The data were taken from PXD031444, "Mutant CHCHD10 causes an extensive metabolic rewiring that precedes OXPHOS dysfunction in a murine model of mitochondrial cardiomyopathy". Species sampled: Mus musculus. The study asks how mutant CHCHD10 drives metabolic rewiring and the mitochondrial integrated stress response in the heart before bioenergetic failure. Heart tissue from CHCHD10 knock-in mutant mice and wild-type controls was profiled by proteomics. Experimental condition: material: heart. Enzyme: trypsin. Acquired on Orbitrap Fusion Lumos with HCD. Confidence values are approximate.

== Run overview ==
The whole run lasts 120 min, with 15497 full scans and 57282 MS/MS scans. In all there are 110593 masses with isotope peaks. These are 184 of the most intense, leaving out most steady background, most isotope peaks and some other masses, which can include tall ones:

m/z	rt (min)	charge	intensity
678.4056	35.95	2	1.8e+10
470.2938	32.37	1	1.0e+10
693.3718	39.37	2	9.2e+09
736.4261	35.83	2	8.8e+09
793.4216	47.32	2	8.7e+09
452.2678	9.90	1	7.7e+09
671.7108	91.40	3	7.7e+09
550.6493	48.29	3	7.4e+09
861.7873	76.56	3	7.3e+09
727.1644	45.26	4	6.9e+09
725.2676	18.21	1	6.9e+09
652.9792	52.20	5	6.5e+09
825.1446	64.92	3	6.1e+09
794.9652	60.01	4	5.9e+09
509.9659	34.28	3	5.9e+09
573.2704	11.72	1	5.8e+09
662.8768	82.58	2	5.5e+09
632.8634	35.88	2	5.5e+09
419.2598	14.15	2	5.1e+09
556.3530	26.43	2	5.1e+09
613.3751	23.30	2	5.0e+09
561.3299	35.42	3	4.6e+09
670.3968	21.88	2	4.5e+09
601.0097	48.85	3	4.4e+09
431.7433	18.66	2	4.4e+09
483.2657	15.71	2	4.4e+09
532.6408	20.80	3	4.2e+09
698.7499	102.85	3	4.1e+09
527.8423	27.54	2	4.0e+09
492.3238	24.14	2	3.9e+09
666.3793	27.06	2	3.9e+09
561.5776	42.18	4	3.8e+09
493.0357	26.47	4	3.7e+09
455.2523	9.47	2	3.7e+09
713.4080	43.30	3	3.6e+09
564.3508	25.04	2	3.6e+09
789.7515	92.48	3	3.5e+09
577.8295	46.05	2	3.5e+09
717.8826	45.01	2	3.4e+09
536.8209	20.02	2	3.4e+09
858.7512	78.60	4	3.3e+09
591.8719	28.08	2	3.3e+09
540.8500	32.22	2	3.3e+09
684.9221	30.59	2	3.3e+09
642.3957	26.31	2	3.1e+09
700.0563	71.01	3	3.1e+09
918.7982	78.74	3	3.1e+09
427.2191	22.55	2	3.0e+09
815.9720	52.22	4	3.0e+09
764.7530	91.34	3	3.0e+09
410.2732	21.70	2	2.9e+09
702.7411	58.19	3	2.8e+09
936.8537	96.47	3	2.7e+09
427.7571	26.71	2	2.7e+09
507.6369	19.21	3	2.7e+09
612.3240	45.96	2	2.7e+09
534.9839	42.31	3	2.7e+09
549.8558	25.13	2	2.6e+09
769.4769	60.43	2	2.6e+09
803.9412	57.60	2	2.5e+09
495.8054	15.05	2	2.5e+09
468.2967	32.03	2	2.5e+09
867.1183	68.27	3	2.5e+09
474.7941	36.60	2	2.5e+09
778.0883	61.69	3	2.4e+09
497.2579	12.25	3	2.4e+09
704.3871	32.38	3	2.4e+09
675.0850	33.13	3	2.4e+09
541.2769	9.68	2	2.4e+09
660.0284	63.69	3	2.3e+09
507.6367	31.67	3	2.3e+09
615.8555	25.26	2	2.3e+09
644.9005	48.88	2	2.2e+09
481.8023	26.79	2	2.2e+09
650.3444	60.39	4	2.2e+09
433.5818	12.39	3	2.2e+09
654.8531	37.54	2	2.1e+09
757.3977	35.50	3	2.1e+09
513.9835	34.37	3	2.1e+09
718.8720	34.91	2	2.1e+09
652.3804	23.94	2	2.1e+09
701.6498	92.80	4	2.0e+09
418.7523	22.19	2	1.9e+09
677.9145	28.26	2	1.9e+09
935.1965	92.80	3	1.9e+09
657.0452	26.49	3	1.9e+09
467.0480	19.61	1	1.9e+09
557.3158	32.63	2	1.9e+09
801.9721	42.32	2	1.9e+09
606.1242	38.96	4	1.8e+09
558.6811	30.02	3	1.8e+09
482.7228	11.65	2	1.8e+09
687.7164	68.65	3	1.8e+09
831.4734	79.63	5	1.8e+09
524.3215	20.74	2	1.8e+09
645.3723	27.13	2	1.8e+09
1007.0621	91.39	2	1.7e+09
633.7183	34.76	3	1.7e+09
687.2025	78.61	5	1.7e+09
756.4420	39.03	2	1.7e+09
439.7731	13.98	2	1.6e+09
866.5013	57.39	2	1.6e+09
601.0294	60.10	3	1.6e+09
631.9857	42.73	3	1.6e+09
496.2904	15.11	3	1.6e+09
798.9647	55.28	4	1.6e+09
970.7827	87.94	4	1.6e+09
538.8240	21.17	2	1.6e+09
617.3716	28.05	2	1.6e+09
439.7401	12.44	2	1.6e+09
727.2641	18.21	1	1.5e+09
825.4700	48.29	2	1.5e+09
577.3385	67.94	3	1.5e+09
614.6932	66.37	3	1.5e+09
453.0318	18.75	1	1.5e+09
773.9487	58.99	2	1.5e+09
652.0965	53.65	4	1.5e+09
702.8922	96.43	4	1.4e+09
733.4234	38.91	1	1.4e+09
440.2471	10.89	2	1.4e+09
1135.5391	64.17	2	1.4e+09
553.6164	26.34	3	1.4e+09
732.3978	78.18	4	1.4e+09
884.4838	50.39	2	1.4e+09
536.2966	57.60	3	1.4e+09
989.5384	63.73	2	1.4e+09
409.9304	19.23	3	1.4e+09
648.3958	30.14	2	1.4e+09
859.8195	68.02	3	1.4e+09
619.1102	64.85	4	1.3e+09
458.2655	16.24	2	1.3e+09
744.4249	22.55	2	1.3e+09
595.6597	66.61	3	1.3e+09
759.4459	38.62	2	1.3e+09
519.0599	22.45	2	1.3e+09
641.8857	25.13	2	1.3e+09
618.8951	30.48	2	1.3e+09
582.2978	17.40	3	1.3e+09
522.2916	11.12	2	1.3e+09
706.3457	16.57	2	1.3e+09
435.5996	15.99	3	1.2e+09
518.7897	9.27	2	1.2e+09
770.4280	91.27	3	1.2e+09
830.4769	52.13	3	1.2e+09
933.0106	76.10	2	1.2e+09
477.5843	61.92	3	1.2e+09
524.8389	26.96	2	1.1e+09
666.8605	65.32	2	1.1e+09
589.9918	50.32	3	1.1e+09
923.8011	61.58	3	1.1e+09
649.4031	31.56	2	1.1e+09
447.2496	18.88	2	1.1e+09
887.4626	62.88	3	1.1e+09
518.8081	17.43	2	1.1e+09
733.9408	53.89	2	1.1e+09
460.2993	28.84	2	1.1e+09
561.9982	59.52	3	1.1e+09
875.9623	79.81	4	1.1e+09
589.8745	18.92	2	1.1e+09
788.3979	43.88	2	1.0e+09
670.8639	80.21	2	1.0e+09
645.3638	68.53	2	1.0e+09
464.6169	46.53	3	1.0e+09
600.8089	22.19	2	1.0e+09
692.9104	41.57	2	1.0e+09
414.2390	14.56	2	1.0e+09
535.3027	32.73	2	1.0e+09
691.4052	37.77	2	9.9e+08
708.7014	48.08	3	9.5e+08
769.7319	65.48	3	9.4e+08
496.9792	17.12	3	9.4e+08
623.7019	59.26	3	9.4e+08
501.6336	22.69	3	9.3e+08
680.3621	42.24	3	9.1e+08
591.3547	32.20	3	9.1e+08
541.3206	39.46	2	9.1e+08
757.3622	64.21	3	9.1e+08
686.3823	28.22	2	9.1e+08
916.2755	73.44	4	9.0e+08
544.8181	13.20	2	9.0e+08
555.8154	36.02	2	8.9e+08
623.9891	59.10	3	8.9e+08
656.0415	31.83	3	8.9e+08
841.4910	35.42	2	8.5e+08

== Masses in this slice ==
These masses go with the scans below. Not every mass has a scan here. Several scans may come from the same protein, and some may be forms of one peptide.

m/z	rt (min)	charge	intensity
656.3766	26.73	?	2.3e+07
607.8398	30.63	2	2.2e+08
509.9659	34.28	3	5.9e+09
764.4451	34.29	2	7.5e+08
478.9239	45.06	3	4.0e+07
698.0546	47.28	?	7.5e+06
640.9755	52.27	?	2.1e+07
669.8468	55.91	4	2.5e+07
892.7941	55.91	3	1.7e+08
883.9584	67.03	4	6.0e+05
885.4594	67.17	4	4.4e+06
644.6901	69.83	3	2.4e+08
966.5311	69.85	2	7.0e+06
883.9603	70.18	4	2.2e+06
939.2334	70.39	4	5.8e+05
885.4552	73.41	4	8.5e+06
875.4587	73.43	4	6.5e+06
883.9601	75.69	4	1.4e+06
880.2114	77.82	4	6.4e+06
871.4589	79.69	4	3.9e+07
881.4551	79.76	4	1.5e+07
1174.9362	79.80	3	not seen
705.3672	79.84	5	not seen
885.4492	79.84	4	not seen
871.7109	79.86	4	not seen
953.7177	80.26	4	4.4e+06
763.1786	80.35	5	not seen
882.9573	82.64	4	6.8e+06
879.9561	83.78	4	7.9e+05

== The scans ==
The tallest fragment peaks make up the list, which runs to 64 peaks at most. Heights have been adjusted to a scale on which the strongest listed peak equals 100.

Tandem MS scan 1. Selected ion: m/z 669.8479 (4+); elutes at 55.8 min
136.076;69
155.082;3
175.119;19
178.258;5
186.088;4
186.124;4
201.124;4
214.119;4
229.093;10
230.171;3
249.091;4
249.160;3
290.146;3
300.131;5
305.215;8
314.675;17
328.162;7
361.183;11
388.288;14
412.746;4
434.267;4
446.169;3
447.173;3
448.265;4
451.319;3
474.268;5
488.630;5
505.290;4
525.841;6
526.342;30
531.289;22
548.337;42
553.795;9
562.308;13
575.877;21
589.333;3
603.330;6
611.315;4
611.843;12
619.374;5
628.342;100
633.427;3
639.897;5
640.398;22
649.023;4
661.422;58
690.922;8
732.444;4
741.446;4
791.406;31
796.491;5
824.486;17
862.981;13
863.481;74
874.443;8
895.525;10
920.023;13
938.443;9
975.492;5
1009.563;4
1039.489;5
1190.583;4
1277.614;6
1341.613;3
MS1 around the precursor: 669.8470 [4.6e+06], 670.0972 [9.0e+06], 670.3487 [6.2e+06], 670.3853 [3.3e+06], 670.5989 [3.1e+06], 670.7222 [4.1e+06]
Leading candidate: K[+304.2071]DLYANNVLSGGTTM[+15.9949]YPGIADR
Confidence: 99%
Alternatives: nothing close
From: Actin, aortic smooth muscle (Acta2, P62737) (or a close relative)
Assigned peaks: 175.119 is y1, 290.146 is y2, 361.183 is y3, 474.268 is y4, 531.289 is y5, 628.342 is y6, 314.675 is y6^2+, 791.406 is y7, 938.443 is y8, 1039.489 is y9, 1341.613 is y13, 548.337 is b2, 661.422 is b3, 824.486 is b4, 412.746 is b4^2+, 895.525 is b5, 448.265 is b5^2+, 1009.563 is b6, 505.290 is b6^2+, 562.308 is b7^2+, 611.843 is b8^2+, 611.315 is y6-NH3, 874.443 is y8-CH4SO, 975.492 is y9-CH4SO, 1190.583 is y12-CH4SO, 1277.614 is y13-CH4SO, 553.795 is b7-NH3^2+, 603.330 is b8-NH3^2+, 633.427 is a3, 796.491 is a4, 155.082 is internal PG, 186.088 is internal AN, 186.124 is internal NV-CO, 201.124 is internal LS, 214.119 is internal NV, 229.093 is internal NN, 249.091 is internal TM[+15.9949], 300.131 is internal ANN, 328.162 is internal NNV, 136.076 is Y immonium, 305.215 is whole tag

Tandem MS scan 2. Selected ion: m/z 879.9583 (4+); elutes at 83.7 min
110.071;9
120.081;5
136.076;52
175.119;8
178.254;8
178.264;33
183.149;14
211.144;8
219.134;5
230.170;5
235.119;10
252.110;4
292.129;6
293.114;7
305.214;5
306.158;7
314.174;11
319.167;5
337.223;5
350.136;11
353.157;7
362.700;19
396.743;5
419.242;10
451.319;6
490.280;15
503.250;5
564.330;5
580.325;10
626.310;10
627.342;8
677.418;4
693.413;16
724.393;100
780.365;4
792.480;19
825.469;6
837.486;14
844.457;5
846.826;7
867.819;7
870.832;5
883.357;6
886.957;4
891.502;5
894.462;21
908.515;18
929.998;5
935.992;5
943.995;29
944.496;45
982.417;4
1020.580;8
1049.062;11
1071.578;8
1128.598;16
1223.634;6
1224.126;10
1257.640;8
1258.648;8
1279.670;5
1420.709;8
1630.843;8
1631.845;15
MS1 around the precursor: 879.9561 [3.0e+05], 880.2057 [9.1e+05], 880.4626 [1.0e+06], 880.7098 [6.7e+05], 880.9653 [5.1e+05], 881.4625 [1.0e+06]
Leading candidate: not identified

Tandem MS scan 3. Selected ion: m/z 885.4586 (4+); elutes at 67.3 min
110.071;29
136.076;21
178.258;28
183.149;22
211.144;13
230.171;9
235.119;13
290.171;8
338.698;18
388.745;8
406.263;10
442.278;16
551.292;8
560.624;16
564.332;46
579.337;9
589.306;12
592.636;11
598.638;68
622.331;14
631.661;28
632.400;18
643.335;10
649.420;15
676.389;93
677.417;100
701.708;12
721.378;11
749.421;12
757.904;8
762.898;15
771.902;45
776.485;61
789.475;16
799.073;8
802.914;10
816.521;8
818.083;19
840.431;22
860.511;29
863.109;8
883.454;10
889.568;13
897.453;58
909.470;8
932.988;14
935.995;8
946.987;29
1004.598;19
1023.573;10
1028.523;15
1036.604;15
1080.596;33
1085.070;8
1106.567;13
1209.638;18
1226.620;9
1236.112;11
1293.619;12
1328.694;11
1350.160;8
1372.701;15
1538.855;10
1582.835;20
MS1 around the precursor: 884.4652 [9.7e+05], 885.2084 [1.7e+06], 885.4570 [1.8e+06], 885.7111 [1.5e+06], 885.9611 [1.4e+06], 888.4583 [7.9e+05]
Leading candidate: [+304.2071]-TTGIVLDSGDGVTHNVPIYEGYALPHAIM[+15.9949]R + a sodium ion in place of a proton (+21.982 Da) (site open)
Confidence: 35%
Alternatives: nothing close
From: Actin, aortic smooth muscle (Acta2, P62737) (or a close relative), if the peptide is right
Assigned peaks: 643.335 is y5, 406.263 is b1, 564.332 is b3, 677.417 is b4, 776.485 is b5, 889.568 is b6, 1004.598 is b7, 840.431 is b14^2+, 897.453 is b15^2+, 946.987 is b16^2+, 1226.620 is b21^2+, 442.278 is y4-CH4SO, 579.337 is y5-CH4SO, 676.389 is y6-CH4SO, 789.475 is y7-CH4SO, 860.511 is y8-CH4SO, 1023.573 is y9-CH4SO, 1080.596 is y10-CH4SO, 1209.638 is y11-CH4SO, 1372.701 is y12-CH4SO, 1582.835 is y14-CH4SO, 649.420 is a4, 110.071 is H immonium, 136.076 is Y immonium

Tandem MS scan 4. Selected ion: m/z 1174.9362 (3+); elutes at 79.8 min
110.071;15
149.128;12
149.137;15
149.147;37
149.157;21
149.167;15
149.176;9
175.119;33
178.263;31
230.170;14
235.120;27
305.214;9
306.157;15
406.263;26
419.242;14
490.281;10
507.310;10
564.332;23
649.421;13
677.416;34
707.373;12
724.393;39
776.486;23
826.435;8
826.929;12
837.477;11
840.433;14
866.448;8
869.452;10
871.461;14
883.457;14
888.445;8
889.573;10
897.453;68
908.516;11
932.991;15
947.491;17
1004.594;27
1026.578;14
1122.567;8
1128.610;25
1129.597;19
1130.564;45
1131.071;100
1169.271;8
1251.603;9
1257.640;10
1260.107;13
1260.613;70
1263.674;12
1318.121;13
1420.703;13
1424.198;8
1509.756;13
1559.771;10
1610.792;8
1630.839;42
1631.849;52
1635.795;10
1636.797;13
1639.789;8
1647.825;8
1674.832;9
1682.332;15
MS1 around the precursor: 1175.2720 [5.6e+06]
Leading candidate: no reliable match

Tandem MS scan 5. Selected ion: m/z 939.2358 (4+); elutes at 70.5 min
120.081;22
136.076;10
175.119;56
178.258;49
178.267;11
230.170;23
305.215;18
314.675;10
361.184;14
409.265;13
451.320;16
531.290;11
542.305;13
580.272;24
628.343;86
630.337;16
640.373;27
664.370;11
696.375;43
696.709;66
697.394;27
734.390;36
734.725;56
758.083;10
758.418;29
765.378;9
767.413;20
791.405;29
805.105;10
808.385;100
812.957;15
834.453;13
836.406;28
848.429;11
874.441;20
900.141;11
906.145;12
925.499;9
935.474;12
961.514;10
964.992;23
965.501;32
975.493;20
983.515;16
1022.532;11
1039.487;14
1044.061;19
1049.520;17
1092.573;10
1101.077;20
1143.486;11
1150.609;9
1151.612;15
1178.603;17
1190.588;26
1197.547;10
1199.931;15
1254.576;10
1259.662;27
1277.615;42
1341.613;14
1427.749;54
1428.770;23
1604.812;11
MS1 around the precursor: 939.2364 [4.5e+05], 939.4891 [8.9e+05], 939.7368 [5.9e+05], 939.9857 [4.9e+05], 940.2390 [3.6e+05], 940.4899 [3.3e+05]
Relative to scan 1, this peptide measures about 1077.55 Da heavier. Recurring here: scan 1's y1, y3, y5, y6, y6^2+, y7, y9 and y13. Moved by the same mass, divided by the ion's charge: that scan's b6^2+ to 1044.061 (b12^2+ here), b7^2+ to 1101.077 (b13^2+ here), b8^2+ to 1150.609 (b14^2+ here).
Leading candidate: [+304.2071]-C[+57.0215]DIDIRK[+304.2071]DLYAN[+0.9840]NVLSGGTTM[+15.9949]YPGIADR
Confidence: 85%
Alternatives: [+304.2071]-C[+57.0215]DIDIRK[+304.2071]DLYANN[+0.9840]VLSGGTTM[+15.9949]YPGIADR, 5%
The peaks do not settle the modification site.
From: Actin, aortic smooth muscle (Acta2, P62737) (or a close relative)
Assigned peaks, assuming the first: 175.119 is y1, 361.184 is y3, 531.290 is y5, 628.343 is y6, 314.675 is y6^2+, 791.405 is y7, 1039.487 is y9, 1254.576 is y12, 1341.613 is y13, 580.272 is b2, 808.385 is b4, 812.957 is b8^2+, 542.305 is b8^3+, 1044.061 is b12^2+, 696.375 is b12^3+, 1101.077 is b13^2+, 734.390 is b13^3+, 1150.609 is b14^2+, 767.413 is b14^3+, 805.105 is b15^3+, 874.441 is y8-CH4SO, 975.493 is y9-CH4SO, 1190.588 is y12-CH4SO, 1277.615 is y13-CH4SO, 1092.573 is b13-NH3^2+, 136.076 is Y immonium, 305.215 is whole tag, 696.709 is b12^3+ iso1, 734.725 is b13^3+ iso1

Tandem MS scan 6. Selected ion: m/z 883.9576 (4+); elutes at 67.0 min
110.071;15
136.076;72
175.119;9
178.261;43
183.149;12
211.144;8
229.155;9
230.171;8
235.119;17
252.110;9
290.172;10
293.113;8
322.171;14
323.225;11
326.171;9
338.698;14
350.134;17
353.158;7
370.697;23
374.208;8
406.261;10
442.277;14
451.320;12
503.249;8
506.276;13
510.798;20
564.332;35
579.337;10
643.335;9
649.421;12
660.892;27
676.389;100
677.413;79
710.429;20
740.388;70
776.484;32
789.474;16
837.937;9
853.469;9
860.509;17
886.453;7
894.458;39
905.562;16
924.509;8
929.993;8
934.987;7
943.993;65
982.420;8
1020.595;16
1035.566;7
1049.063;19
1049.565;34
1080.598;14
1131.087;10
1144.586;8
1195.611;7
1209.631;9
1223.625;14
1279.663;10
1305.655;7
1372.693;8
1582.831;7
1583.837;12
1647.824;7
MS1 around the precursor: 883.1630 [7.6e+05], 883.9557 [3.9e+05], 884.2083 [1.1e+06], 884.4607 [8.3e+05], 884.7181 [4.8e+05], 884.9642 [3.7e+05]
Leading candidate: no peptide assigned

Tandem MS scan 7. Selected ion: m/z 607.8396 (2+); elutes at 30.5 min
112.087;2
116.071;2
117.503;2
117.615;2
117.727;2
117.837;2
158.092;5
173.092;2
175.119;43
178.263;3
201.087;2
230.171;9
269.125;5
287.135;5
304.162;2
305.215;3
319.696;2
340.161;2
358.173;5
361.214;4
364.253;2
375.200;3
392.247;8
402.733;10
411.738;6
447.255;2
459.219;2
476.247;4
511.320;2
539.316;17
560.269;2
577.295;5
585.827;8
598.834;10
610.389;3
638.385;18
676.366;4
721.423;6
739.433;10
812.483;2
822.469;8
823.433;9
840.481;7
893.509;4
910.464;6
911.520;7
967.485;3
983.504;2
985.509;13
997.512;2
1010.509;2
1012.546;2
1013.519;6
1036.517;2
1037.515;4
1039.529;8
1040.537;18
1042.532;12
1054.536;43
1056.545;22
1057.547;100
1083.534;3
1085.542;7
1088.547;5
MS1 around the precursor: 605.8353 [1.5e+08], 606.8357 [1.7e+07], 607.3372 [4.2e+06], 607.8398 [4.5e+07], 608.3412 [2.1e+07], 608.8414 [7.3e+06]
Leading candidate: [+304.2071]-SFVTTAER
Confidence: 99%
Alternatives: nothing close
From: Actin, aortic smooth muscle (Acta2, P62737) (or a close relative)
Assigned peaks: 175.119 is y1, 304.162 is y2, 375.200 is y3, 476.247 is y4, 577.295 is y5, 676.366 is y6, 823.433 is y7, 392.247 is b1, 539.316 is b2, 638.385 is b3, 739.433 is b4, 840.481 is b5, 911.520 is b6, 158.092 is y1-NH3, 287.135 is y2-NH3, 358.173 is y3-NH3, 459.219 is y4-NH3, 560.269 is y5-NH3, 721.423 is b4-H2O, 822.469 is b5-H2O, 893.509 is b6-H2O, 364.253 is a1, 511.320 is a2, 610.389 is a3, 812.483 is a5, 598.834 is precursor-H2O^2+, 112.087 is R-NH3 immonium, 305.215 is whole tag

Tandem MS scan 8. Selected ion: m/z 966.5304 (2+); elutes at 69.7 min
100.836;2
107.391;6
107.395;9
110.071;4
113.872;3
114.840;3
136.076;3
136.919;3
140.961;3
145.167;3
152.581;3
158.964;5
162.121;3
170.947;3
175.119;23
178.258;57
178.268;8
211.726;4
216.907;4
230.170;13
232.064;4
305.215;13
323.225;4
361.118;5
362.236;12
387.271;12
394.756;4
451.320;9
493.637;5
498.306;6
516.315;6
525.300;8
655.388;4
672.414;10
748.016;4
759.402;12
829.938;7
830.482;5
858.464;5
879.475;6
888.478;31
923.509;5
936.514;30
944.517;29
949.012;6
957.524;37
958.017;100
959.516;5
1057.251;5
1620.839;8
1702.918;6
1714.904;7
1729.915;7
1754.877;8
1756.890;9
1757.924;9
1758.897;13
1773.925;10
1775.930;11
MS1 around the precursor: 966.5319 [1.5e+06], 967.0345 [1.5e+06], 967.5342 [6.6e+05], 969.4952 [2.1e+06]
Leading candidate: [+304.2071]-GYSFVTTAEREIVR
Confidence: 99%
Alternatives: nothing close
From: Actin, aortic smooth muscle (Acta2, P62737) (or a close relative)
Assigned peaks: 175.119 is y1, 387.271 is y3, 516.315 is y4, 672.414 is y5, 362.236 is b1, 525.300 is b2, 759.402 is b4, 858.464 is b5, 959.516 is b6, 829.938 is b12^2+, 1757.924 is b13, 879.475 is b13^2+, 498.306 is y4-H2O, 655.388 is y5-NH3, 957.524 is precursor-H2O^2+, 958.017 is precursor-NH3^2+, 136.076 is Y immonium, 305.215 is whole tag

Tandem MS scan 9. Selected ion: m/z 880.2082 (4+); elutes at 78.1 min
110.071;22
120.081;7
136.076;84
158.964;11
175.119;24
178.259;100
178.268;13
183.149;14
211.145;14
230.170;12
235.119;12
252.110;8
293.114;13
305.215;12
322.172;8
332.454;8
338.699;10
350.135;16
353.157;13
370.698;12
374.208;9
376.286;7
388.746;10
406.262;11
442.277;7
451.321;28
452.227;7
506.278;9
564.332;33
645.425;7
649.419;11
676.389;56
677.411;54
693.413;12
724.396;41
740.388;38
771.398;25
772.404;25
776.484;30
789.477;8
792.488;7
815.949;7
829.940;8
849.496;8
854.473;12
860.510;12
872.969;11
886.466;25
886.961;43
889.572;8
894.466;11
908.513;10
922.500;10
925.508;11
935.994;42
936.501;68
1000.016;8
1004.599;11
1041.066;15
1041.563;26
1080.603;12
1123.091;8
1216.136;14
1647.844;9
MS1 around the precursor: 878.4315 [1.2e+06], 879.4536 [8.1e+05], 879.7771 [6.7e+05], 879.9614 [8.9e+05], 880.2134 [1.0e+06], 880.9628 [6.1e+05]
Leading candidate: [+304.2071]-TTGIVLDSGDGVTHN[+0.9840]VPIYEGYALPHAIM[+15.9949]R
Confidence: 20%
Alternatives: [+304.2071]-TTGIVLDSGDGVTHNVPIYEGYALPHAIM[+15.9949]R via the M+1 peak, 20%
The 1 Da shift has two readings: isotope or deamidation.
From: Actin, aortic smooth muscle (Acta2, P62737) (or a close relative), if the peptide is right
Assigned peaks, assuming the first: 175.119 is y1, 506.278 is y4, 322.172 is y5^2+, 740.388 is y6, 370.698 is y6^2+, 406.262 is b1, 564.332 is b3, 677.411 is b4, 776.484 is b5, 889.572 is b6, 1004.599 is b7, 886.961 is b15^2+, 936.501 is b16^2+, 1041.563 is b18^2+, 1123.091 is b19^2+, 1216.136 is b21^2+, 442.277 is y4-CH4SO, 676.389 is y6-CH4SO, 338.699 is y6-CH4SO^2+, 789.477 is y7-CH4SO, 860.510 is y8-CH4SO, 1080.603 is y10-CH4SO, 649.419 is a4, 183.149 is internal PI-CO, 211.145 is internal PI, 235.119 is internal PH, 293.114 is internal YE, 350.135 is internal YEG, 374.208 is internal PIY, 110.071 is H immonium, 136.076 is Y immonium, 305.215 is whole tag

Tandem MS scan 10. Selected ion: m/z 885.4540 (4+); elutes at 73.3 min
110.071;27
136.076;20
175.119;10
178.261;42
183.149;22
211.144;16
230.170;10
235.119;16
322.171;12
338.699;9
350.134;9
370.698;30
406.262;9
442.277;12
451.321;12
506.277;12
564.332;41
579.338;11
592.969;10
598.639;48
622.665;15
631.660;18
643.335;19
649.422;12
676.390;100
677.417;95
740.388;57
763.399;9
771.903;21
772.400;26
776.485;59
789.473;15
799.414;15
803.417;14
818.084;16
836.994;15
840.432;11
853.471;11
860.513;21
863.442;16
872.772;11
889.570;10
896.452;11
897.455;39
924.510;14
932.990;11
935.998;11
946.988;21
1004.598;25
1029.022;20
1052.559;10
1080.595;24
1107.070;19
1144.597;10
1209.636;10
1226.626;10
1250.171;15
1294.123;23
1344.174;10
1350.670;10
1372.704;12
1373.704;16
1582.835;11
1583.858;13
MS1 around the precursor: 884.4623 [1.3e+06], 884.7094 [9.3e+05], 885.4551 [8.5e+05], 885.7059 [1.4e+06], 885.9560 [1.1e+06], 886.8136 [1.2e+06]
Leading candidate: [+304.2071]-TTGIVLDSGDGVTHNVPIYEGYALPHAIM[+15.9949]R, carrying a sodium ion in place of a proton (+21.982 Da) at an undetermined site
Confidence: 90%
Alternatives: nothing close
From: Actin, aortic smooth muscle (Acta2, P62737) (or a close relative)
Assigned peaks: 175.119 is y1, 506.277 is y4, 643.335 is y5, 322.171 is y5^2+, 740.388 is y6, 370.698 is y6^2+, 853.471 is y7, 924.510 is y8, 1144.597 is y10, 406.262 is b1, 564.332 is b3, 677.417 is b4, 776.485 is b5, 889.570 is b6, 1004.598 is b7, 840.432 is b14^2+, 897.455 is b15^2+, 946.988 is b16^2+, 1226.626 is b21^2+, 442.277 is y4-CH4SO, 579.338 is y5-CH4SO, 676.390 is y6-CH4SO, 338.699 is y6-CH4SO^2+, 789.473 is y7-CH4SO, 860.513 is y8-CH4SO, 1080.595 is y10-CH4SO, 1209.636 is y11-CH4SO, 1372.704 is y12-CH4SO, 1582.835 is y14-CH4SO, 649.422 is a4, 183.149 is internal PI-CO, 211.144 is internal PI, 235.119 is internal PH, 350.134 is internal YEG, 110.071 is H immonium, 136.076 is Y immonium, 1373.704 is y12-CH4SO iso1

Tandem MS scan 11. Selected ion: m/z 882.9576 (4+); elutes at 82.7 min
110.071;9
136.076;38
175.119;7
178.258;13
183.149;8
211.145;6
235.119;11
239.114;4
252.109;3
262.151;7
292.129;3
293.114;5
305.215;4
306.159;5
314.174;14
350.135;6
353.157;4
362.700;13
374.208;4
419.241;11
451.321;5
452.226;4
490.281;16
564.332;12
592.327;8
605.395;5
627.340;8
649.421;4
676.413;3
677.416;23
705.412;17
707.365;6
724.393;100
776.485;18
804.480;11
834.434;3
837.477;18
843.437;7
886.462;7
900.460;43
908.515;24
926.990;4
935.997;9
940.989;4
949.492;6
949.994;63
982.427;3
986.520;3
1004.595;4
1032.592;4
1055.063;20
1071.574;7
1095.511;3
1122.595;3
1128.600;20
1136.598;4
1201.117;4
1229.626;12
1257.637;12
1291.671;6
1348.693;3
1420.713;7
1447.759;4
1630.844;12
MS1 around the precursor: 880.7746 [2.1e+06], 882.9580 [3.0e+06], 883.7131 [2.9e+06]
Relative to scan 10, this peptide measures about 9.99 Da lighter. Recurring here: scan 10's b3, b4, b5, b7 and y1.
Leading candidate: [+304.2071]-TTGIVLDS[+27.9949]GDGVTHNVPIYEGYALPHAIMR
Confidence: 75%
Alternatives: nothing close
From: Actin, aortic smooth muscle (Acta2, P62737) (or a close relative), if the peptide is right
Assigned peaks: 175.119 is y1, 306.159 is y2, 419.241 is y3, 490.281 is y4, 627.340 is y5, 314.174 is y5^2+, 724.393 is y6, 362.700 is y6^2+, 837.477 is y7, 908.515 is y8, 1071.574 is y9, 1128.600 is y10, 1257.637 is y11, 1420.713 is y12, 1630.844 is y14, 564.332 is b3, 677.416 is b4, 776.485 is b5, 1004.595 is b7, 1291.671 is b10, 1348.693 is b11, 1447.759 is b12, 843.437 is b14^2+, 900.460 is b15^2+, 949.994 is b16^2+, 1055.063 is b18^2+, 1136.598 is b19^2+, 1201.117 is b20^2+, 1229.626 is b21^2+, 707.365 is y6-NH3, 834.434 is b14-H2O^2+, 940.989 is b16-H2O^2+, 649.421 is a4, 183.149 is internal PI-CO, 211.145 is internal PI, 235.119 is internal PH, 239.114 is internal TH, 252.109 is internal HN, 292.129 is internal GYA, 293.114 is internal YE, 350.135 is internal YEG, 353.157 is internal THN, 374.208 is internal PIY, 452.226 is internal VTHN, 110.071 is H immonium, 136.076 is Y immonium, 305.215 is whole tag

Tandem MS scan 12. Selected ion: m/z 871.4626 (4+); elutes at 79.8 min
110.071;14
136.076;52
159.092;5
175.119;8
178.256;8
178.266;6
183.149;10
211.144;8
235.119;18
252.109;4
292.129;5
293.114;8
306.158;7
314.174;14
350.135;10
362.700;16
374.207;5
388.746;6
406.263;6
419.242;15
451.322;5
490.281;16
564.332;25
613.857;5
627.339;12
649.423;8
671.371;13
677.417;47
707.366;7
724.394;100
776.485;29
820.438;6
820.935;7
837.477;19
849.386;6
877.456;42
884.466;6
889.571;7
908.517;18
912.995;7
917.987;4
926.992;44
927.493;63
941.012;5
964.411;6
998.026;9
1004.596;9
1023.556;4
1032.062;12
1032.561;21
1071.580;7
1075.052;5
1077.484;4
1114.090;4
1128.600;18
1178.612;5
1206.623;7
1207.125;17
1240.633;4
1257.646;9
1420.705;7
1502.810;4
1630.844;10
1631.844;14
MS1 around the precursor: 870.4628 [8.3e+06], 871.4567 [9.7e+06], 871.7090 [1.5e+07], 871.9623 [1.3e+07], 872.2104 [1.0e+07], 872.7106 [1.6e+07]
Leading candidate: [+304.2071]-TTGIVLDSGD[-18.0106]GVTHNVPIYEGYALPHAIMR
Confidence: 35%
Alternatives: [+304.2071]-TTGIVLDSGDGVT[-18.0106]HNVPIYEGYALPHAIMR, 30%; [+304.2071]-TTGIVLDS[-18.0106]GDGVTHNVPIYEGYALPHAIMR, 15%
The peaks do not settle the modification site.
From: Actin, aortic smooth muscle (Acta2, P62737) (or a close relative)
Assigned peaks, assuming the first: 175.119 is y1, 306.158 is y2, 419.242 is y3, 490.281 is y4, 627.339 is y5, 314.174 is y5^2+, 724.394 is y6, 362.700 is y6^2+, 837.477 is y7, 908.517 is y8, 1071.580 is y9, 1128.600 is y10, 1257.646 is y11, 1420.705 is y12, 1630.844 is y14, 406.263 is b1, 564.332 is b3, 677.417 is b4, 776.485 is b5, 889.571 is b6, 1004.596 is b7, 1502.810 is b13, 820.438 is b14^2+, 877.456 is b15^2+, 926.992 is b16^2+, 1032.062 is b18^2+, 1206.623 is b21^2+, 707.366 is y6-NH3, 917.987 is b16-H2O^2+, 1023.556 is b18-NH3^2+, 649.423 is a4, 183.149 is internal PI-CO, 211.144 is internal PI, 235.119 is internal PH, 252.109 is internal HN, 292.129 is internal GYA, 293.114 is internal YE, 350.135 is internal YEG, 374.207 is internal PIY, 110.071 is H immonium, 136.076 is Y immonium, 820.935 is b14^2+ iso1, 927.493 is b16^2+ iso1, 1032.561 is b18^2+ iso1, 1207.125 is b21^2+ iso1, 1631.844 is y14 iso1

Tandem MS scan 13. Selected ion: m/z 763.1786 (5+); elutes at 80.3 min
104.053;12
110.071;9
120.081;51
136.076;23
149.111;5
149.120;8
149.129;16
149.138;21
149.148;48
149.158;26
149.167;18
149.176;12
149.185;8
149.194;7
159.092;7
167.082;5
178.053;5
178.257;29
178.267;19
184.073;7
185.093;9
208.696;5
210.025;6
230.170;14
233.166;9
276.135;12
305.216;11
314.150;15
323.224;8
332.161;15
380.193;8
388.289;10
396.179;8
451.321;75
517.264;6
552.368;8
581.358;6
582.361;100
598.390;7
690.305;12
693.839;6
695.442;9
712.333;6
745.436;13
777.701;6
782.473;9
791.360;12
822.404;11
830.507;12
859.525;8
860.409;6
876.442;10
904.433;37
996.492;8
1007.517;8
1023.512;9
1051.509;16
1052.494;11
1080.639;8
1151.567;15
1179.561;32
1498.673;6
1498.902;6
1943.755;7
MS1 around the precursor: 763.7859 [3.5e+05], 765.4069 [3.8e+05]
Leading candidate: FRC[+57.0215]PETLFQPSFIGM[+15.9949]ESAGIHETTYNSIMK[+304.2071]
Confidence: 80%
Alternatives: FRC[+57.0215]PETLFQPSFIGMESAGIH[+15.9949]ETTYNSIMK[+304.2071], 10%
The peaks do not settle the modification site.
From: Actin, aortic smooth muscle (Acta2, P62737) (or a close relative)
Assigned peaks, assuming the first: 451.321 is y1, 582.361 is y2, 695.442 is y3, 782.473 is y4, 1151.567 is y18^2+, 690.305 is b5, 791.360 is b6, 396.179 is b6^2+, 904.433 is b7, 1051.509 is b8, 1179.561 is b9, 876.442 is y13-NH3^2+, 1023.512 is a8, 167.082 is internal PS-H2O, 185.093 is internal PS, 276.135 is internal FQ, 314.150 is internal PSF-H2O, 332.161 is internal PSF, 380.193 is internal IHE, 104.053 is M immonium, 110.071 is H immonium, 120.081 is F immonium, 136.076 is Y immonium, 305.216 is whole tag

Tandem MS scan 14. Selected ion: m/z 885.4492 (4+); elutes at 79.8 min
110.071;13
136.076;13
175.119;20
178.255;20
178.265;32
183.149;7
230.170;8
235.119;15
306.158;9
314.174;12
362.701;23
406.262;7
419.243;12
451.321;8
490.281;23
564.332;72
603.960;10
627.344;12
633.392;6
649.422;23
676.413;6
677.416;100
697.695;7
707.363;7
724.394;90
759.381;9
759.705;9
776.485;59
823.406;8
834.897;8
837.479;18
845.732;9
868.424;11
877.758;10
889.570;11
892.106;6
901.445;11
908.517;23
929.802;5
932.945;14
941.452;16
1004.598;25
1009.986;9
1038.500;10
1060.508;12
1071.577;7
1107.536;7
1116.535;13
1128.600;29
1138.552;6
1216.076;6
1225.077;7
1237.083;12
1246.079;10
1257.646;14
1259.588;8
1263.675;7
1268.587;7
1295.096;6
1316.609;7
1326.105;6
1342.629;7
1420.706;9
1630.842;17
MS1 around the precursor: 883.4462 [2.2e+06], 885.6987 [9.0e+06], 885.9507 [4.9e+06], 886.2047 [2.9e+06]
Leading candidate: unknown

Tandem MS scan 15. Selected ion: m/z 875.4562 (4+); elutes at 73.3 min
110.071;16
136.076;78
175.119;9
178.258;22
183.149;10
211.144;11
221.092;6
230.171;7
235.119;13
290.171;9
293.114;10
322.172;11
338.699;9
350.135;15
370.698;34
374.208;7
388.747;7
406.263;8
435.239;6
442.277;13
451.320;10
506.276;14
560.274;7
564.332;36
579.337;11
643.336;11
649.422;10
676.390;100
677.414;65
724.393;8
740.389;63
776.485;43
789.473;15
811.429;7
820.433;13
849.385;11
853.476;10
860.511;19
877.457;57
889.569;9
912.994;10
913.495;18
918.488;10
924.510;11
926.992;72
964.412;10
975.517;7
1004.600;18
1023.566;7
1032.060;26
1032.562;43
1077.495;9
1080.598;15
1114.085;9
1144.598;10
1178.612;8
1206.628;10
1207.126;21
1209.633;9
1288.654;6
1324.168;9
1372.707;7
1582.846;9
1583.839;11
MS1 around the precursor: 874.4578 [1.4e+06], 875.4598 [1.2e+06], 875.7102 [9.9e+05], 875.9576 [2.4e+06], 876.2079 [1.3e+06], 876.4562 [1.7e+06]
Leading candidate: [+304.2071]-TTGIVLDSGD[-18.0106]GVTHNVPIYEGYALPHAIM[+15.9949]R
Confidence: 35%
Alternatives: [+304.2071]-TTGIVLDSGDGVT[-18.0106]HNVPIYEGYALPHAIM[+15.9949]R, 30%; [+304.2071]-TTGIVLDS[-18.0106]GDGVTHNVPIYEGYALPHAIM[+15.9949]R, 15%
The peaks do not settle the modification site.
From: Actin, aortic smooth muscle (Acta2, P62737) (or a close relative)
Assigned peaks, assuming the first: 175.119 is y1, 435.239 is y3, 506.276 is y4, 643.336 is y5, 322.172 is y5^2+, 740.389 is y6, 370.698 is y6^2+, 853.476 is y7, 924.510 is y8, 1144.598 is y10, 406.263 is b1, 564.332 is b3, 677.414 is b4, 776.485 is b5, 889.569 is b6, 1004.600 is b7, 820.433 is b14^2+, 877.457 is b15^2+, 926.992 is b16^2+, 975.517 is b17^2+, 1032.060 is b18^2+, 1206.628 is b21^2+, 442.277 is y4-CH4SO, 579.337 is y5-CH4SO, 290.171 is y5-CH4SO^2+, 676.390 is y6-CH4SO, 338.699 is y6-CH4SO^2+, 789.473 is y7-CH4SO, 860.511 is y8-CH4SO, 1080.598 is y10-CH4SO, 1209.633 is y11-CH4SO, 1372.707 is y12-CH4SO, 1582.846 is y14-CH4SO, 811.429 is b14-H2O^2+, 649.422 is a4, 183.149 is internal PI-CO, 211.144 is internal PI, 221.092 is internal GY, 235.119 is internal PH, 293.114 is internal YE, 350.135 is internal YEG, 374.208 is internal PIY, 560.274 is internal PIYEG, 110.071 is H immonium, 136.076 is Y immonium, 1032.562 is b18^2+ iso1, 1207.126 is b21^2+ iso1, 1583.839 is y14-CH4SO iso1

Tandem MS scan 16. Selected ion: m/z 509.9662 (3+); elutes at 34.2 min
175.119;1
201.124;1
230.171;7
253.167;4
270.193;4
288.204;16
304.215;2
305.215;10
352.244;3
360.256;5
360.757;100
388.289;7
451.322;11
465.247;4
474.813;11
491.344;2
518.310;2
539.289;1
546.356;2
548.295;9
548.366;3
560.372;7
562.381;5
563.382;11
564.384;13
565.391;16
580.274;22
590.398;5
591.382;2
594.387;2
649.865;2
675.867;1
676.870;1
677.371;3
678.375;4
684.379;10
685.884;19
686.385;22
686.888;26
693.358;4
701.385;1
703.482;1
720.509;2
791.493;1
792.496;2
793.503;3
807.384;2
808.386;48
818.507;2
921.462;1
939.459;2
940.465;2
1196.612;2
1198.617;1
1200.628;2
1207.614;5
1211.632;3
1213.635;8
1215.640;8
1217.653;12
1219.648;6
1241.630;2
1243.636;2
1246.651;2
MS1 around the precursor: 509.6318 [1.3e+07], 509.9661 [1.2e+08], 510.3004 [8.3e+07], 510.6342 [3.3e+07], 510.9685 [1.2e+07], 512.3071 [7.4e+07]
Leading candidate: [+304.2071]-C[+57.0215]DIDIRK[+304.2071]
Confidence: 99%
Alternatives: nothing close
From: Actin, aortic smooth muscle (Acta2, P62737) (or a close relative)
Assigned peaks: 451.322 is y1, 304.215 is y2^2+, 720.509 is y3, 360.757 is y3^2+, 474.813 is y5^2+, 465.247 is b1, 580.274 is b2, 693.358 is b3, 808.386 is b4, 921.462 is b5, 539.289 is b6^2+, 590.398 is y2-NH3, 703.482 is y3-NH3, 352.244 is y3-NH3^2+, 818.507 is y4-NH3, 270.193 is internal IR, 305.215 is whole tag

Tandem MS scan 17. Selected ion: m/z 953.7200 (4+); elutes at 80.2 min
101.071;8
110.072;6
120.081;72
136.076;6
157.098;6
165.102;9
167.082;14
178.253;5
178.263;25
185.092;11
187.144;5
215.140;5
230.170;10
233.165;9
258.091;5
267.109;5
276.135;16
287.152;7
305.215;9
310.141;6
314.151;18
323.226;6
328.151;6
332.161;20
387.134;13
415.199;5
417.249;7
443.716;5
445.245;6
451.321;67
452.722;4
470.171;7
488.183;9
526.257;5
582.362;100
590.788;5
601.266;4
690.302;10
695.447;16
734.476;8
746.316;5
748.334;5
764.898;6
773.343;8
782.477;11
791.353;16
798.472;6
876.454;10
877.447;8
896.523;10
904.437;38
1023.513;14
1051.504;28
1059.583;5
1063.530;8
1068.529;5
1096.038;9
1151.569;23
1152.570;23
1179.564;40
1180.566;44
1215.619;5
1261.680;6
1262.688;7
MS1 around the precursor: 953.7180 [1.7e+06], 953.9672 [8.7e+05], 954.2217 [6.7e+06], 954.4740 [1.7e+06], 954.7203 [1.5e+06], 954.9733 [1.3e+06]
Leading candidate: FRC[+57.0215]PETLFQPSFIGM[+15.9949]ESAGIHETTYNSIMK[+304.2071]
Confidence: 80%
Alternatives: FRC[+57.0215]PETLFQPSFIGMESAGIH[+15.9949]ETTYNSIMK[+304.2071], 10%
The peaks do not settle the modification site.
From: Actin, aortic smooth muscle (Acta2, P62737) (or a close relative)
Assigned peaks, assuming the first: 451.321 is y1, 582.362 is y2, 695.447 is y3, 782.477 is y4, 896.523 is y5, 1059.583 is y6, 1261.680 is y8, 1151.569 is y18^2+, 690.302 is b5, 791.353 is b6, 904.437 is b7, 452.722 is b7^2+, 1051.504 is b8, 526.257 is b8^2+, 1179.564 is b9, 876.454 is y13-NH3^2+, 287.152 is b2-NH3, 773.343 is b6-H2O, 443.716 is b7-H2O^2+, 1023.513 is a8, 157.098 is internal PS-CO, 167.082 is internal PS-H2O, 185.092 is internal PS, 187.144 is internal TL-CO, 215.140 is internal TL, 258.091 is internal C[+57.0215]P, 267.109 is internal HE, 276.135 is internal FQ, 310.141 is internal PET-H2O, 314.151 is internal PSF-H2O, 328.151 is internal PET, 332.161 is internal PSF, 387.134 is internal C[+57.0215]PE, 445.245 is internal PSFI, 488.183 is internal C[+57.0215]PET, 101.071 is Q immonium, 110.072 is H immonium, 120.081 is F immonium, 136.076 is Y immonium, 305.215 is whole tag, 1180.566 is b9 iso1, 1262.688 is y8 iso1

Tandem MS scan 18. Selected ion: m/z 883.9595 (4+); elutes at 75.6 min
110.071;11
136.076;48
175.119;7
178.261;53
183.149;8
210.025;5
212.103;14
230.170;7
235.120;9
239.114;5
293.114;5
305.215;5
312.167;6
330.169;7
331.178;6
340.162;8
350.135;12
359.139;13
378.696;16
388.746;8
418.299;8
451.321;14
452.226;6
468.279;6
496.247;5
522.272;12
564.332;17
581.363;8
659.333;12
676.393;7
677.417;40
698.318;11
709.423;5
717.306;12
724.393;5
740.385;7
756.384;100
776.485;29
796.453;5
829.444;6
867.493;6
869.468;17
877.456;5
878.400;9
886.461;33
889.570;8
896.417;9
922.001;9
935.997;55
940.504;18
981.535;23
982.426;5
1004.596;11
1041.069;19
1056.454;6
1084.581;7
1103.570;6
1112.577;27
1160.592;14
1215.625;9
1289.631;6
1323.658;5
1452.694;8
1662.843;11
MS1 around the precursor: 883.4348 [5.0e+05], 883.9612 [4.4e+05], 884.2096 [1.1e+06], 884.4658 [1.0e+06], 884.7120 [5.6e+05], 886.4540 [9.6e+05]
Against scan 10, this peptide measures about 5.98 Da lighter. Recurring here: scan 10's b3, b4, b5, b6, b7 and y1.
Leading candidate: [+304.2071]-TTGIVLDSGDGVTHNVPIYEGYALPHAIM[+31.9898]R
Confidence: 90%
Alternatives: nothing close
From: Actin, aortic smooth muscle (Acta2, P62737) (or a close relative)
Assigned peaks: 175.119 is y1, 522.272 is y4, 659.333 is y5, 330.169 is y5^2+, 756.384 is y6, 378.696 is y6^2+, 869.468 is y7, 940.504 is y8, 1103.570 is y9, 1160.592 is y10, 1289.631 is y11, 1452.694 is y12, 1662.843 is y14, 564.332 is b3, 677.417 is b4, 776.485 is b5, 889.570 is b6, 1004.596 is b7, 829.444 is b14^2+, 886.461 is b15^2+, 935.997 is b16^2+, 1041.069 is b18^2+, 1215.625 is b21^2+, 877.456 is b15-H2O^2+, 235.120 is internal PH, 239.114 is internal TH, 293.114 is internal YE, 350.135 is internal YEG, 452.226 is internal VTHN, 110.071 is H immonium, 136.076 is Y immonium, 305.215 is whole tag

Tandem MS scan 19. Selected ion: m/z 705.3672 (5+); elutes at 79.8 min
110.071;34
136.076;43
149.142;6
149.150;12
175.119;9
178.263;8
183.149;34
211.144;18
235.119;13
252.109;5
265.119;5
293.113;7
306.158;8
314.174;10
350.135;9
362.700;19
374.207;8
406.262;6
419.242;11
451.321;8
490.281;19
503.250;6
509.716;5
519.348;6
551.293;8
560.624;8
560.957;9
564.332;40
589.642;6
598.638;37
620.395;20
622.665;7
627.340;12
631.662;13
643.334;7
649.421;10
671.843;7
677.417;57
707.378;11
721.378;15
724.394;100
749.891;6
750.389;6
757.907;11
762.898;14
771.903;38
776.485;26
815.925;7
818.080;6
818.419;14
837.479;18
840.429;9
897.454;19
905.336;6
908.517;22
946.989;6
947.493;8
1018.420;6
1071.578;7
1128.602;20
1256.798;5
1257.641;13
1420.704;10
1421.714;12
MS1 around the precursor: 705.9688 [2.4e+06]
Compared with scan 10, the neutral mass is about 15.99 Da lighter. The peaks in common include scan 10's b1, b3, b4, b5, b14^2+, b15^2+, b16^2+ and y1. Shifted by that mass, divided by the ion's charge: scan 10's y4 to 490.281, y5 to 627.340, y5^2+ to 314.174, y6 to 724.394, y6^2+ to 362.700.
Leading candidate: [+304.2071]-TTGIVLDSGDGVTHNVPIYEGYALPHAIMR, carrying a sodium ion in place of a proton (+21.982 Da) at an undetermined site
Confidence: 90%
Alternatives: nothing close
From: Actin, aortic smooth muscle (Acta2, P62737) (or a close relative)
Assigned peaks: 175.119 is y1, 306.158 is y2, 419.242 is y3, 490.281 is y4, 627.340 is y5, 314.174 is y5^2+, 724.394 is y6, 362.700 is y6^2+, 837.479 is y7, 908.517 is y8, 1071.578 is y9, 1128.602 is y10, 1257.641 is y11, 1420.704 is y12, 815.925 is y14^2+, 406.262 is b1, 564.332 is b3, 677.417 is b4, 776.485 is b5, 840.429 is b14^2+, 897.454 is b15^2+, 946.989 is b16^2+, 649.421 is a4, 183.149 is internal PI-CO, 211.144 is internal PI, 235.119 is internal PH, 252.109 is internal HN, 265.119 is internal YE-CO, 293.113 is internal YE, 350.135 is internal YEG, 374.207 is internal PIY, 503.250 is internal PIYE, 110.071 is H immonium, 136.076 is Y immonium, 947.493 is b16^2+ iso1, 1421.714 is y12 iso1

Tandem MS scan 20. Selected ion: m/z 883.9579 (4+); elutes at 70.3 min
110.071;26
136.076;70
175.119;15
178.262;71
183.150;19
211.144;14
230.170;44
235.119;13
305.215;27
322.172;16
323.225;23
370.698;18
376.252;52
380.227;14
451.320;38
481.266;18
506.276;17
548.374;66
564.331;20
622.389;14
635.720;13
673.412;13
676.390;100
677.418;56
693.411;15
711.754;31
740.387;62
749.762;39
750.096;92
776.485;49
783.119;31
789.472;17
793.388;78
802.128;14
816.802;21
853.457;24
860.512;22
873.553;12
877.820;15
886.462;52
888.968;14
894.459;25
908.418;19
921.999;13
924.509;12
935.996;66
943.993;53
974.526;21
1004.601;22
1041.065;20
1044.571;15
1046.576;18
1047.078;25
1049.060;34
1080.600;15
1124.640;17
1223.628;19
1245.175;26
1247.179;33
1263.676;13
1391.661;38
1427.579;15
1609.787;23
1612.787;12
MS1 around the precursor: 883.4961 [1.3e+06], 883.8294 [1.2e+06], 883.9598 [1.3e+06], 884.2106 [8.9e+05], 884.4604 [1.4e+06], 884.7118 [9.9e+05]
Leading candidate: [+304.2071]-TTGIVLDSGDGVTHNVP[+15.9949]IYEGYALPHAIM[+15.9949]R
Confidence: 45%
Alternatives: [+304.2071]-TTGIVLDSGDGVTH[+15.9949]NVPIYEGYALPHAIM[+15.9949]R, 20%
The peaks do not settle the modification site.
From: Actin, aortic smooth muscle (Acta2, P62737) (or a close relative), if the peptide is right
Assigned peaks, assuming the first: 175.119 is y1, 506.276 is y4, 322.172 is y5^2+, 740.387 is y6, 370.698 is y6^2+, 924.509 is y8, 564.331 is b3, 677.418 is b4, 776.485 is b5, 1004.601 is b7, 1263.676 is b10, 886.462 is b15^2+, 935.996 is b16^2+, 1049.060 is b18^2+, 1223.628 is b21^2+, 676.390 is y6-CH4SO, 789.472 is y7-CH4SO, 860.512 is y8-CH4SO, 1080.600 is y10-CH4SO, 110.071 is H immonium, 136.076 is Y immonium, 305.215 is whole tag

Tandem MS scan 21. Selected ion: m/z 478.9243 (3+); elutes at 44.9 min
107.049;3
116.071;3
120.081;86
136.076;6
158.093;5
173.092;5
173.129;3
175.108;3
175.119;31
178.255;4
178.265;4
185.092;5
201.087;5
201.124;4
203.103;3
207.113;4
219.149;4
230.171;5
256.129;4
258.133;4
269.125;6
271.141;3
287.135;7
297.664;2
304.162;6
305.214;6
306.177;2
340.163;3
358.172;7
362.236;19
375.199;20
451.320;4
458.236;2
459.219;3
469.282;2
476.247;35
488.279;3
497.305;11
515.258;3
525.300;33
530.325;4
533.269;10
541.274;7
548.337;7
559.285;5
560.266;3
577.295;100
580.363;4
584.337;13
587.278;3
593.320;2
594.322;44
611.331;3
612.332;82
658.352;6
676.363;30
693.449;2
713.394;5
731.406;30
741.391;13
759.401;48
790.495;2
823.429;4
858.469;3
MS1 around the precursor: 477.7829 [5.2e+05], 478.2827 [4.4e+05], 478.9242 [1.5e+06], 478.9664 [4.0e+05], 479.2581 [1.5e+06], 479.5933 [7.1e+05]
Compared with scan 7, the neutral mass is about 220.09 Da heavier. The peaks in common include that scan's y1, y2, y3, y4, y5, y6 and y7. Moved by the same mass: scan 7's b1 to 612.332 (b3 here), b2 to 759.401 (b4 here), b3 to 858.469 (b5 here).
Leading candidate: [+304.2071]-GYSFVTTAER
Confidence: 99%
Alternatives: nothing close
From: Actin, aortic smooth muscle (Acta2, P62737) (or a close relative)
Assigned peaks: 175.119 is y1, 304.162 is y2, 375.199 is y3, 476.247 is y4, 577.295 is y5, 676.363 is y6, 823.429 is y7, 362.236 is b1, 525.300 is b2, 612.332 is b3, 759.401 is b4, 858.469 is b5, 158.093 is y1-NH3, 287.135 is y2-NH3, 358.172 is y3-NH3, 458.236 is y4-H2O, 459.219 is y4-NH3, 559.285 is y5-H2O, 560.266 is y5-NH3, 658.352 is y6-H2O, 594.322 is b3-H2O, 741.391 is b4-H2O, 497.305 is a2, 584.337 is a3, 731.406 is a4, 173.092 is internal TA, 173.129 is internal VT-CO, 175.108 is internal TT-CO, 185.092 is internal TT-H2O, 201.087 is internal AE, 201.124 is internal VT, 203.103 is internal TT, 120.081 is F immonium, 136.076 is Y immonium, 305.214 is whole tag

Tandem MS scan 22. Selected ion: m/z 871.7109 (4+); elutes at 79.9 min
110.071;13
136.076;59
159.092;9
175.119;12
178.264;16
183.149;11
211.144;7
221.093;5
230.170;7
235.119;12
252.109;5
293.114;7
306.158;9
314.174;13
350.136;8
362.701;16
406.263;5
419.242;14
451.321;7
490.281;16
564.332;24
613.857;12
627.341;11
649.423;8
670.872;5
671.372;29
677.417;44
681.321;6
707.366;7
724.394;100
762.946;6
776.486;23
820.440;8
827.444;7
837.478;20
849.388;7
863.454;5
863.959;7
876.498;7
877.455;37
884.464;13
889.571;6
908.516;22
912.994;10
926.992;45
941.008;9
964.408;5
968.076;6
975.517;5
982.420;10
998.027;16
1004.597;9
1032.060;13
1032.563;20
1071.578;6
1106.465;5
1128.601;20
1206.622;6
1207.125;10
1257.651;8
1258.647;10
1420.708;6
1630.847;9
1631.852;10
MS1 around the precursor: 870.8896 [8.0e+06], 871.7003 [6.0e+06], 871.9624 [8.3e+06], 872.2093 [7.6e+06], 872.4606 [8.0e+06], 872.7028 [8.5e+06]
Leading candidate: [+304.2071]-TTGIVLDSGDGVTHN[-17.0265]VPIYEGYALPHAIMR
Confidence: 35%
Alternatives: nothing close
From: Actin, aortic smooth muscle (Acta2, P62737) (or a close relative), if the peptide is right
Assigned peaks: 175.119 is y1, 306.158 is y2, 419.242 is y3, 490.281 is y4, 627.341 is y5, 314.174 is y5^2+, 724.394 is y6, 362.701 is y6^2+, 837.478 is y7, 908.516 is y8, 1071.578 is y9, 1128.601 is y10, 1257.651 is y11, 1420.708 is y12, 1630.847 is y14, 406.263 is b1, 564.332 is b3, 677.417 is b4, 776.486 is b5, 889.571 is b6, 1004.597 is b7, 1207.125 is b21^2+, 707.366 is y6-NH3, 649.423 is a4, 183.149 is internal PI-CO, 211.144 is internal PI, 221.093 is internal GY, 235.119 is internal PH, 293.114 is internal YE, 350.136 is internal YEG, 110.071 is H immonium, 136.076 is Y immonium, 1258.647 is y11 iso1, 1631.852 is y14 iso1

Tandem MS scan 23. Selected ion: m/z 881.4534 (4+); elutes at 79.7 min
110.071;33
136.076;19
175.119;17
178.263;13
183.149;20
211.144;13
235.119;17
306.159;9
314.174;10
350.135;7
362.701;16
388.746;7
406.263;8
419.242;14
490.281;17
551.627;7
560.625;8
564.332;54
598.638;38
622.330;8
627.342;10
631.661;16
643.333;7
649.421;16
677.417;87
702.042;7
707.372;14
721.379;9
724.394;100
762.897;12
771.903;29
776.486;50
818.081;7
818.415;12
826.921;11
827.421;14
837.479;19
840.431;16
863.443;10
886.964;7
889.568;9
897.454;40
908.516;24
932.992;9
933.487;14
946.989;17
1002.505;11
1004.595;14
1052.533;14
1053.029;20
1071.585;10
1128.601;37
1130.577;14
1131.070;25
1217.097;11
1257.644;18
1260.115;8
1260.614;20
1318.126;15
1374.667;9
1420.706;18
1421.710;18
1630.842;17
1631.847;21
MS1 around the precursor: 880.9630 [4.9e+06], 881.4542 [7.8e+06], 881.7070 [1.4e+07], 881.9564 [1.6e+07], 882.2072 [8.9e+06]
Same neutral mass and time as scan 19, whose y6, y6^2+, y7, y8, y9, y10, y11 and y12 recur. So this is probably the same peptide, although on its own this scan gives no match.
Leading candidate: none found

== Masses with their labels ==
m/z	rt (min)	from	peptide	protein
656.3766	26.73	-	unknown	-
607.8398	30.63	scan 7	[+304.2071]-SFVTTAER	Acta2 (or a close relative)
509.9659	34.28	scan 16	[+304.2071]-C[+57.0215]DIDIRK[+304.2071]	Acta2 (or a close relative)
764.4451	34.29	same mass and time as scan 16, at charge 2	[+304.2071]-C[+57.0215]DIDIRK[+304.2071]	Acta2 (or a close relative)
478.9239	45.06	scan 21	[+304.2071]-GYSFVTTAER	Acta2 (or a close relative)
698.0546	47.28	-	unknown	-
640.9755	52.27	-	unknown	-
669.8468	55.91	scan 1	K[+304.2071]DLYANNVLSGGTTM[+15.9949]YPGIADR	Acta2 (or a close relative)
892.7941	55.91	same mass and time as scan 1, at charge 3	K[+304.2071]DLYANNVLSGGTTM[+15.9949]YPGIADR	Acta2 (or a close relative)
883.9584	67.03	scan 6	unknown	-
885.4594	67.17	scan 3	[+304.2071]-TTGIVLDSGDGVTHNVPIYEGYALPHAIM[+15.9949]R and a sodium ion in place of a proton (+21.982 Da), position not fixed by the fragments (only a guess)	Acta2 (or a close relative), if the peptide is right
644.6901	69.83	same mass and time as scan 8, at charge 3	[+304.2071]-GYSFVTTAEREIVR	Acta2 (or a close relative)
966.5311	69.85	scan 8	[+304.2071]-GYSFVTTAEREIVR	Acta2 (or a close relative)
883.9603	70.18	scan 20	[+304.2071]-TTGIVLDSGDGVTHNVP[+15.9949]IYEGYALPHAIM[+15.9949]R (only a guess)	Acta2 (or a close relative), if the peptide is right
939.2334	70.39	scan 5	[+304.2071]-C[+57.0215]DIDIRK[+304.2071]DLYAN[+0.9840]NVLSGGTTM[+15.9949]YPGIADR (site uncertain)	Acta2 (or a close relative)
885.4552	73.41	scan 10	[+304.2071]-TTGIVLDSGDGVTHNVPIYEGYALPHAIM[+15.9949]R and a sodium ion in place of a proton (+21.982 Da), position not fixed by the fragments	Acta2 (or a close relative)
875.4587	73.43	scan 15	[+304.2071]-TTGIVLDSGD[-18.0106]GVTHNVPIYEGYALPHAIM[+15.9949]R (site uncertain)	Acta2 (or a close relative)
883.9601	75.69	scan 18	[+304.2071]-TTGIVLDSGDGVTHNVPIYEGYALPHAIM[+31.9898]R	Acta2 (or a close relative)
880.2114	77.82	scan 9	[+304.2071]-TTGIVLDSGDGVTHN[+0.9840]VPIYEGYALPHAIM[+15.9949]R (only a guess)	Acta2 (or a close relative), if the peptide is right
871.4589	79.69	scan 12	[+304.2071]-TTGIVLDSGD[-18.0106]GVTHNVPIYEGYALPHAIMR (site uncertain)	Acta2 (or a close relative)
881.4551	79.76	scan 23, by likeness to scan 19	[+304.2071]-TTGIVLDSGDGVTHNVPIYEGYALPHAIMR, carrying a sodium ion in place of a proton (+21.982 Da) at an undetermined site	Acta2 (or a close relative)
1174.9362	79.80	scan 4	unknown	-
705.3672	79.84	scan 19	[+304.2071]-TTGIVLDSGDGVTHNVPIYEGYALPHAIMR + a sodium ion in place of a proton (+21.982 Da) (site open)	Acta2 (or a close relative)
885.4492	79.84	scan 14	unknown	-
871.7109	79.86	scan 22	[+304.2071]-TTGIVLDSGDGVTHN[-17.0265]VPIYEGYALPHAIMR (only a guess)	Acta2 (or a close relative), if the peptide is right
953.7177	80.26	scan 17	FRC[+57.0215]PETLFQPSFIGM[+15.9949]ESAGIHETTYNSIMK[+304.2071] (site uncertain)	Acta2 (or a close relative)
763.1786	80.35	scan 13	FRC[+57.0215]PETLFQPSFIGM[+15.9949]ESAGIHETTYNSIMK[+304.2071] (site uncertain)	Acta2 (or a close relative)
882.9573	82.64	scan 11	[+304.2071]-TTGIVLDS[+27.9949]GDGVTHNVPIYEGYALPHAIMR (uncertain)	Acta2 (or a close relative), if the peptide is right
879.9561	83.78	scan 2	unknown	-

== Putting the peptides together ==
- Scans 1, 5, 7, 8, 10, 12, 13, 15, 16, 17, 18, 19 and 21: 8 peptides of Actin, aortic smooth muscle (Acta2, P62737). These scans cover residues 150-179, 199-212 and 257-314 of its 377 residues. Each could also come from a close relative. Scans 3, 9, 11, 20 and 22 may belong here too.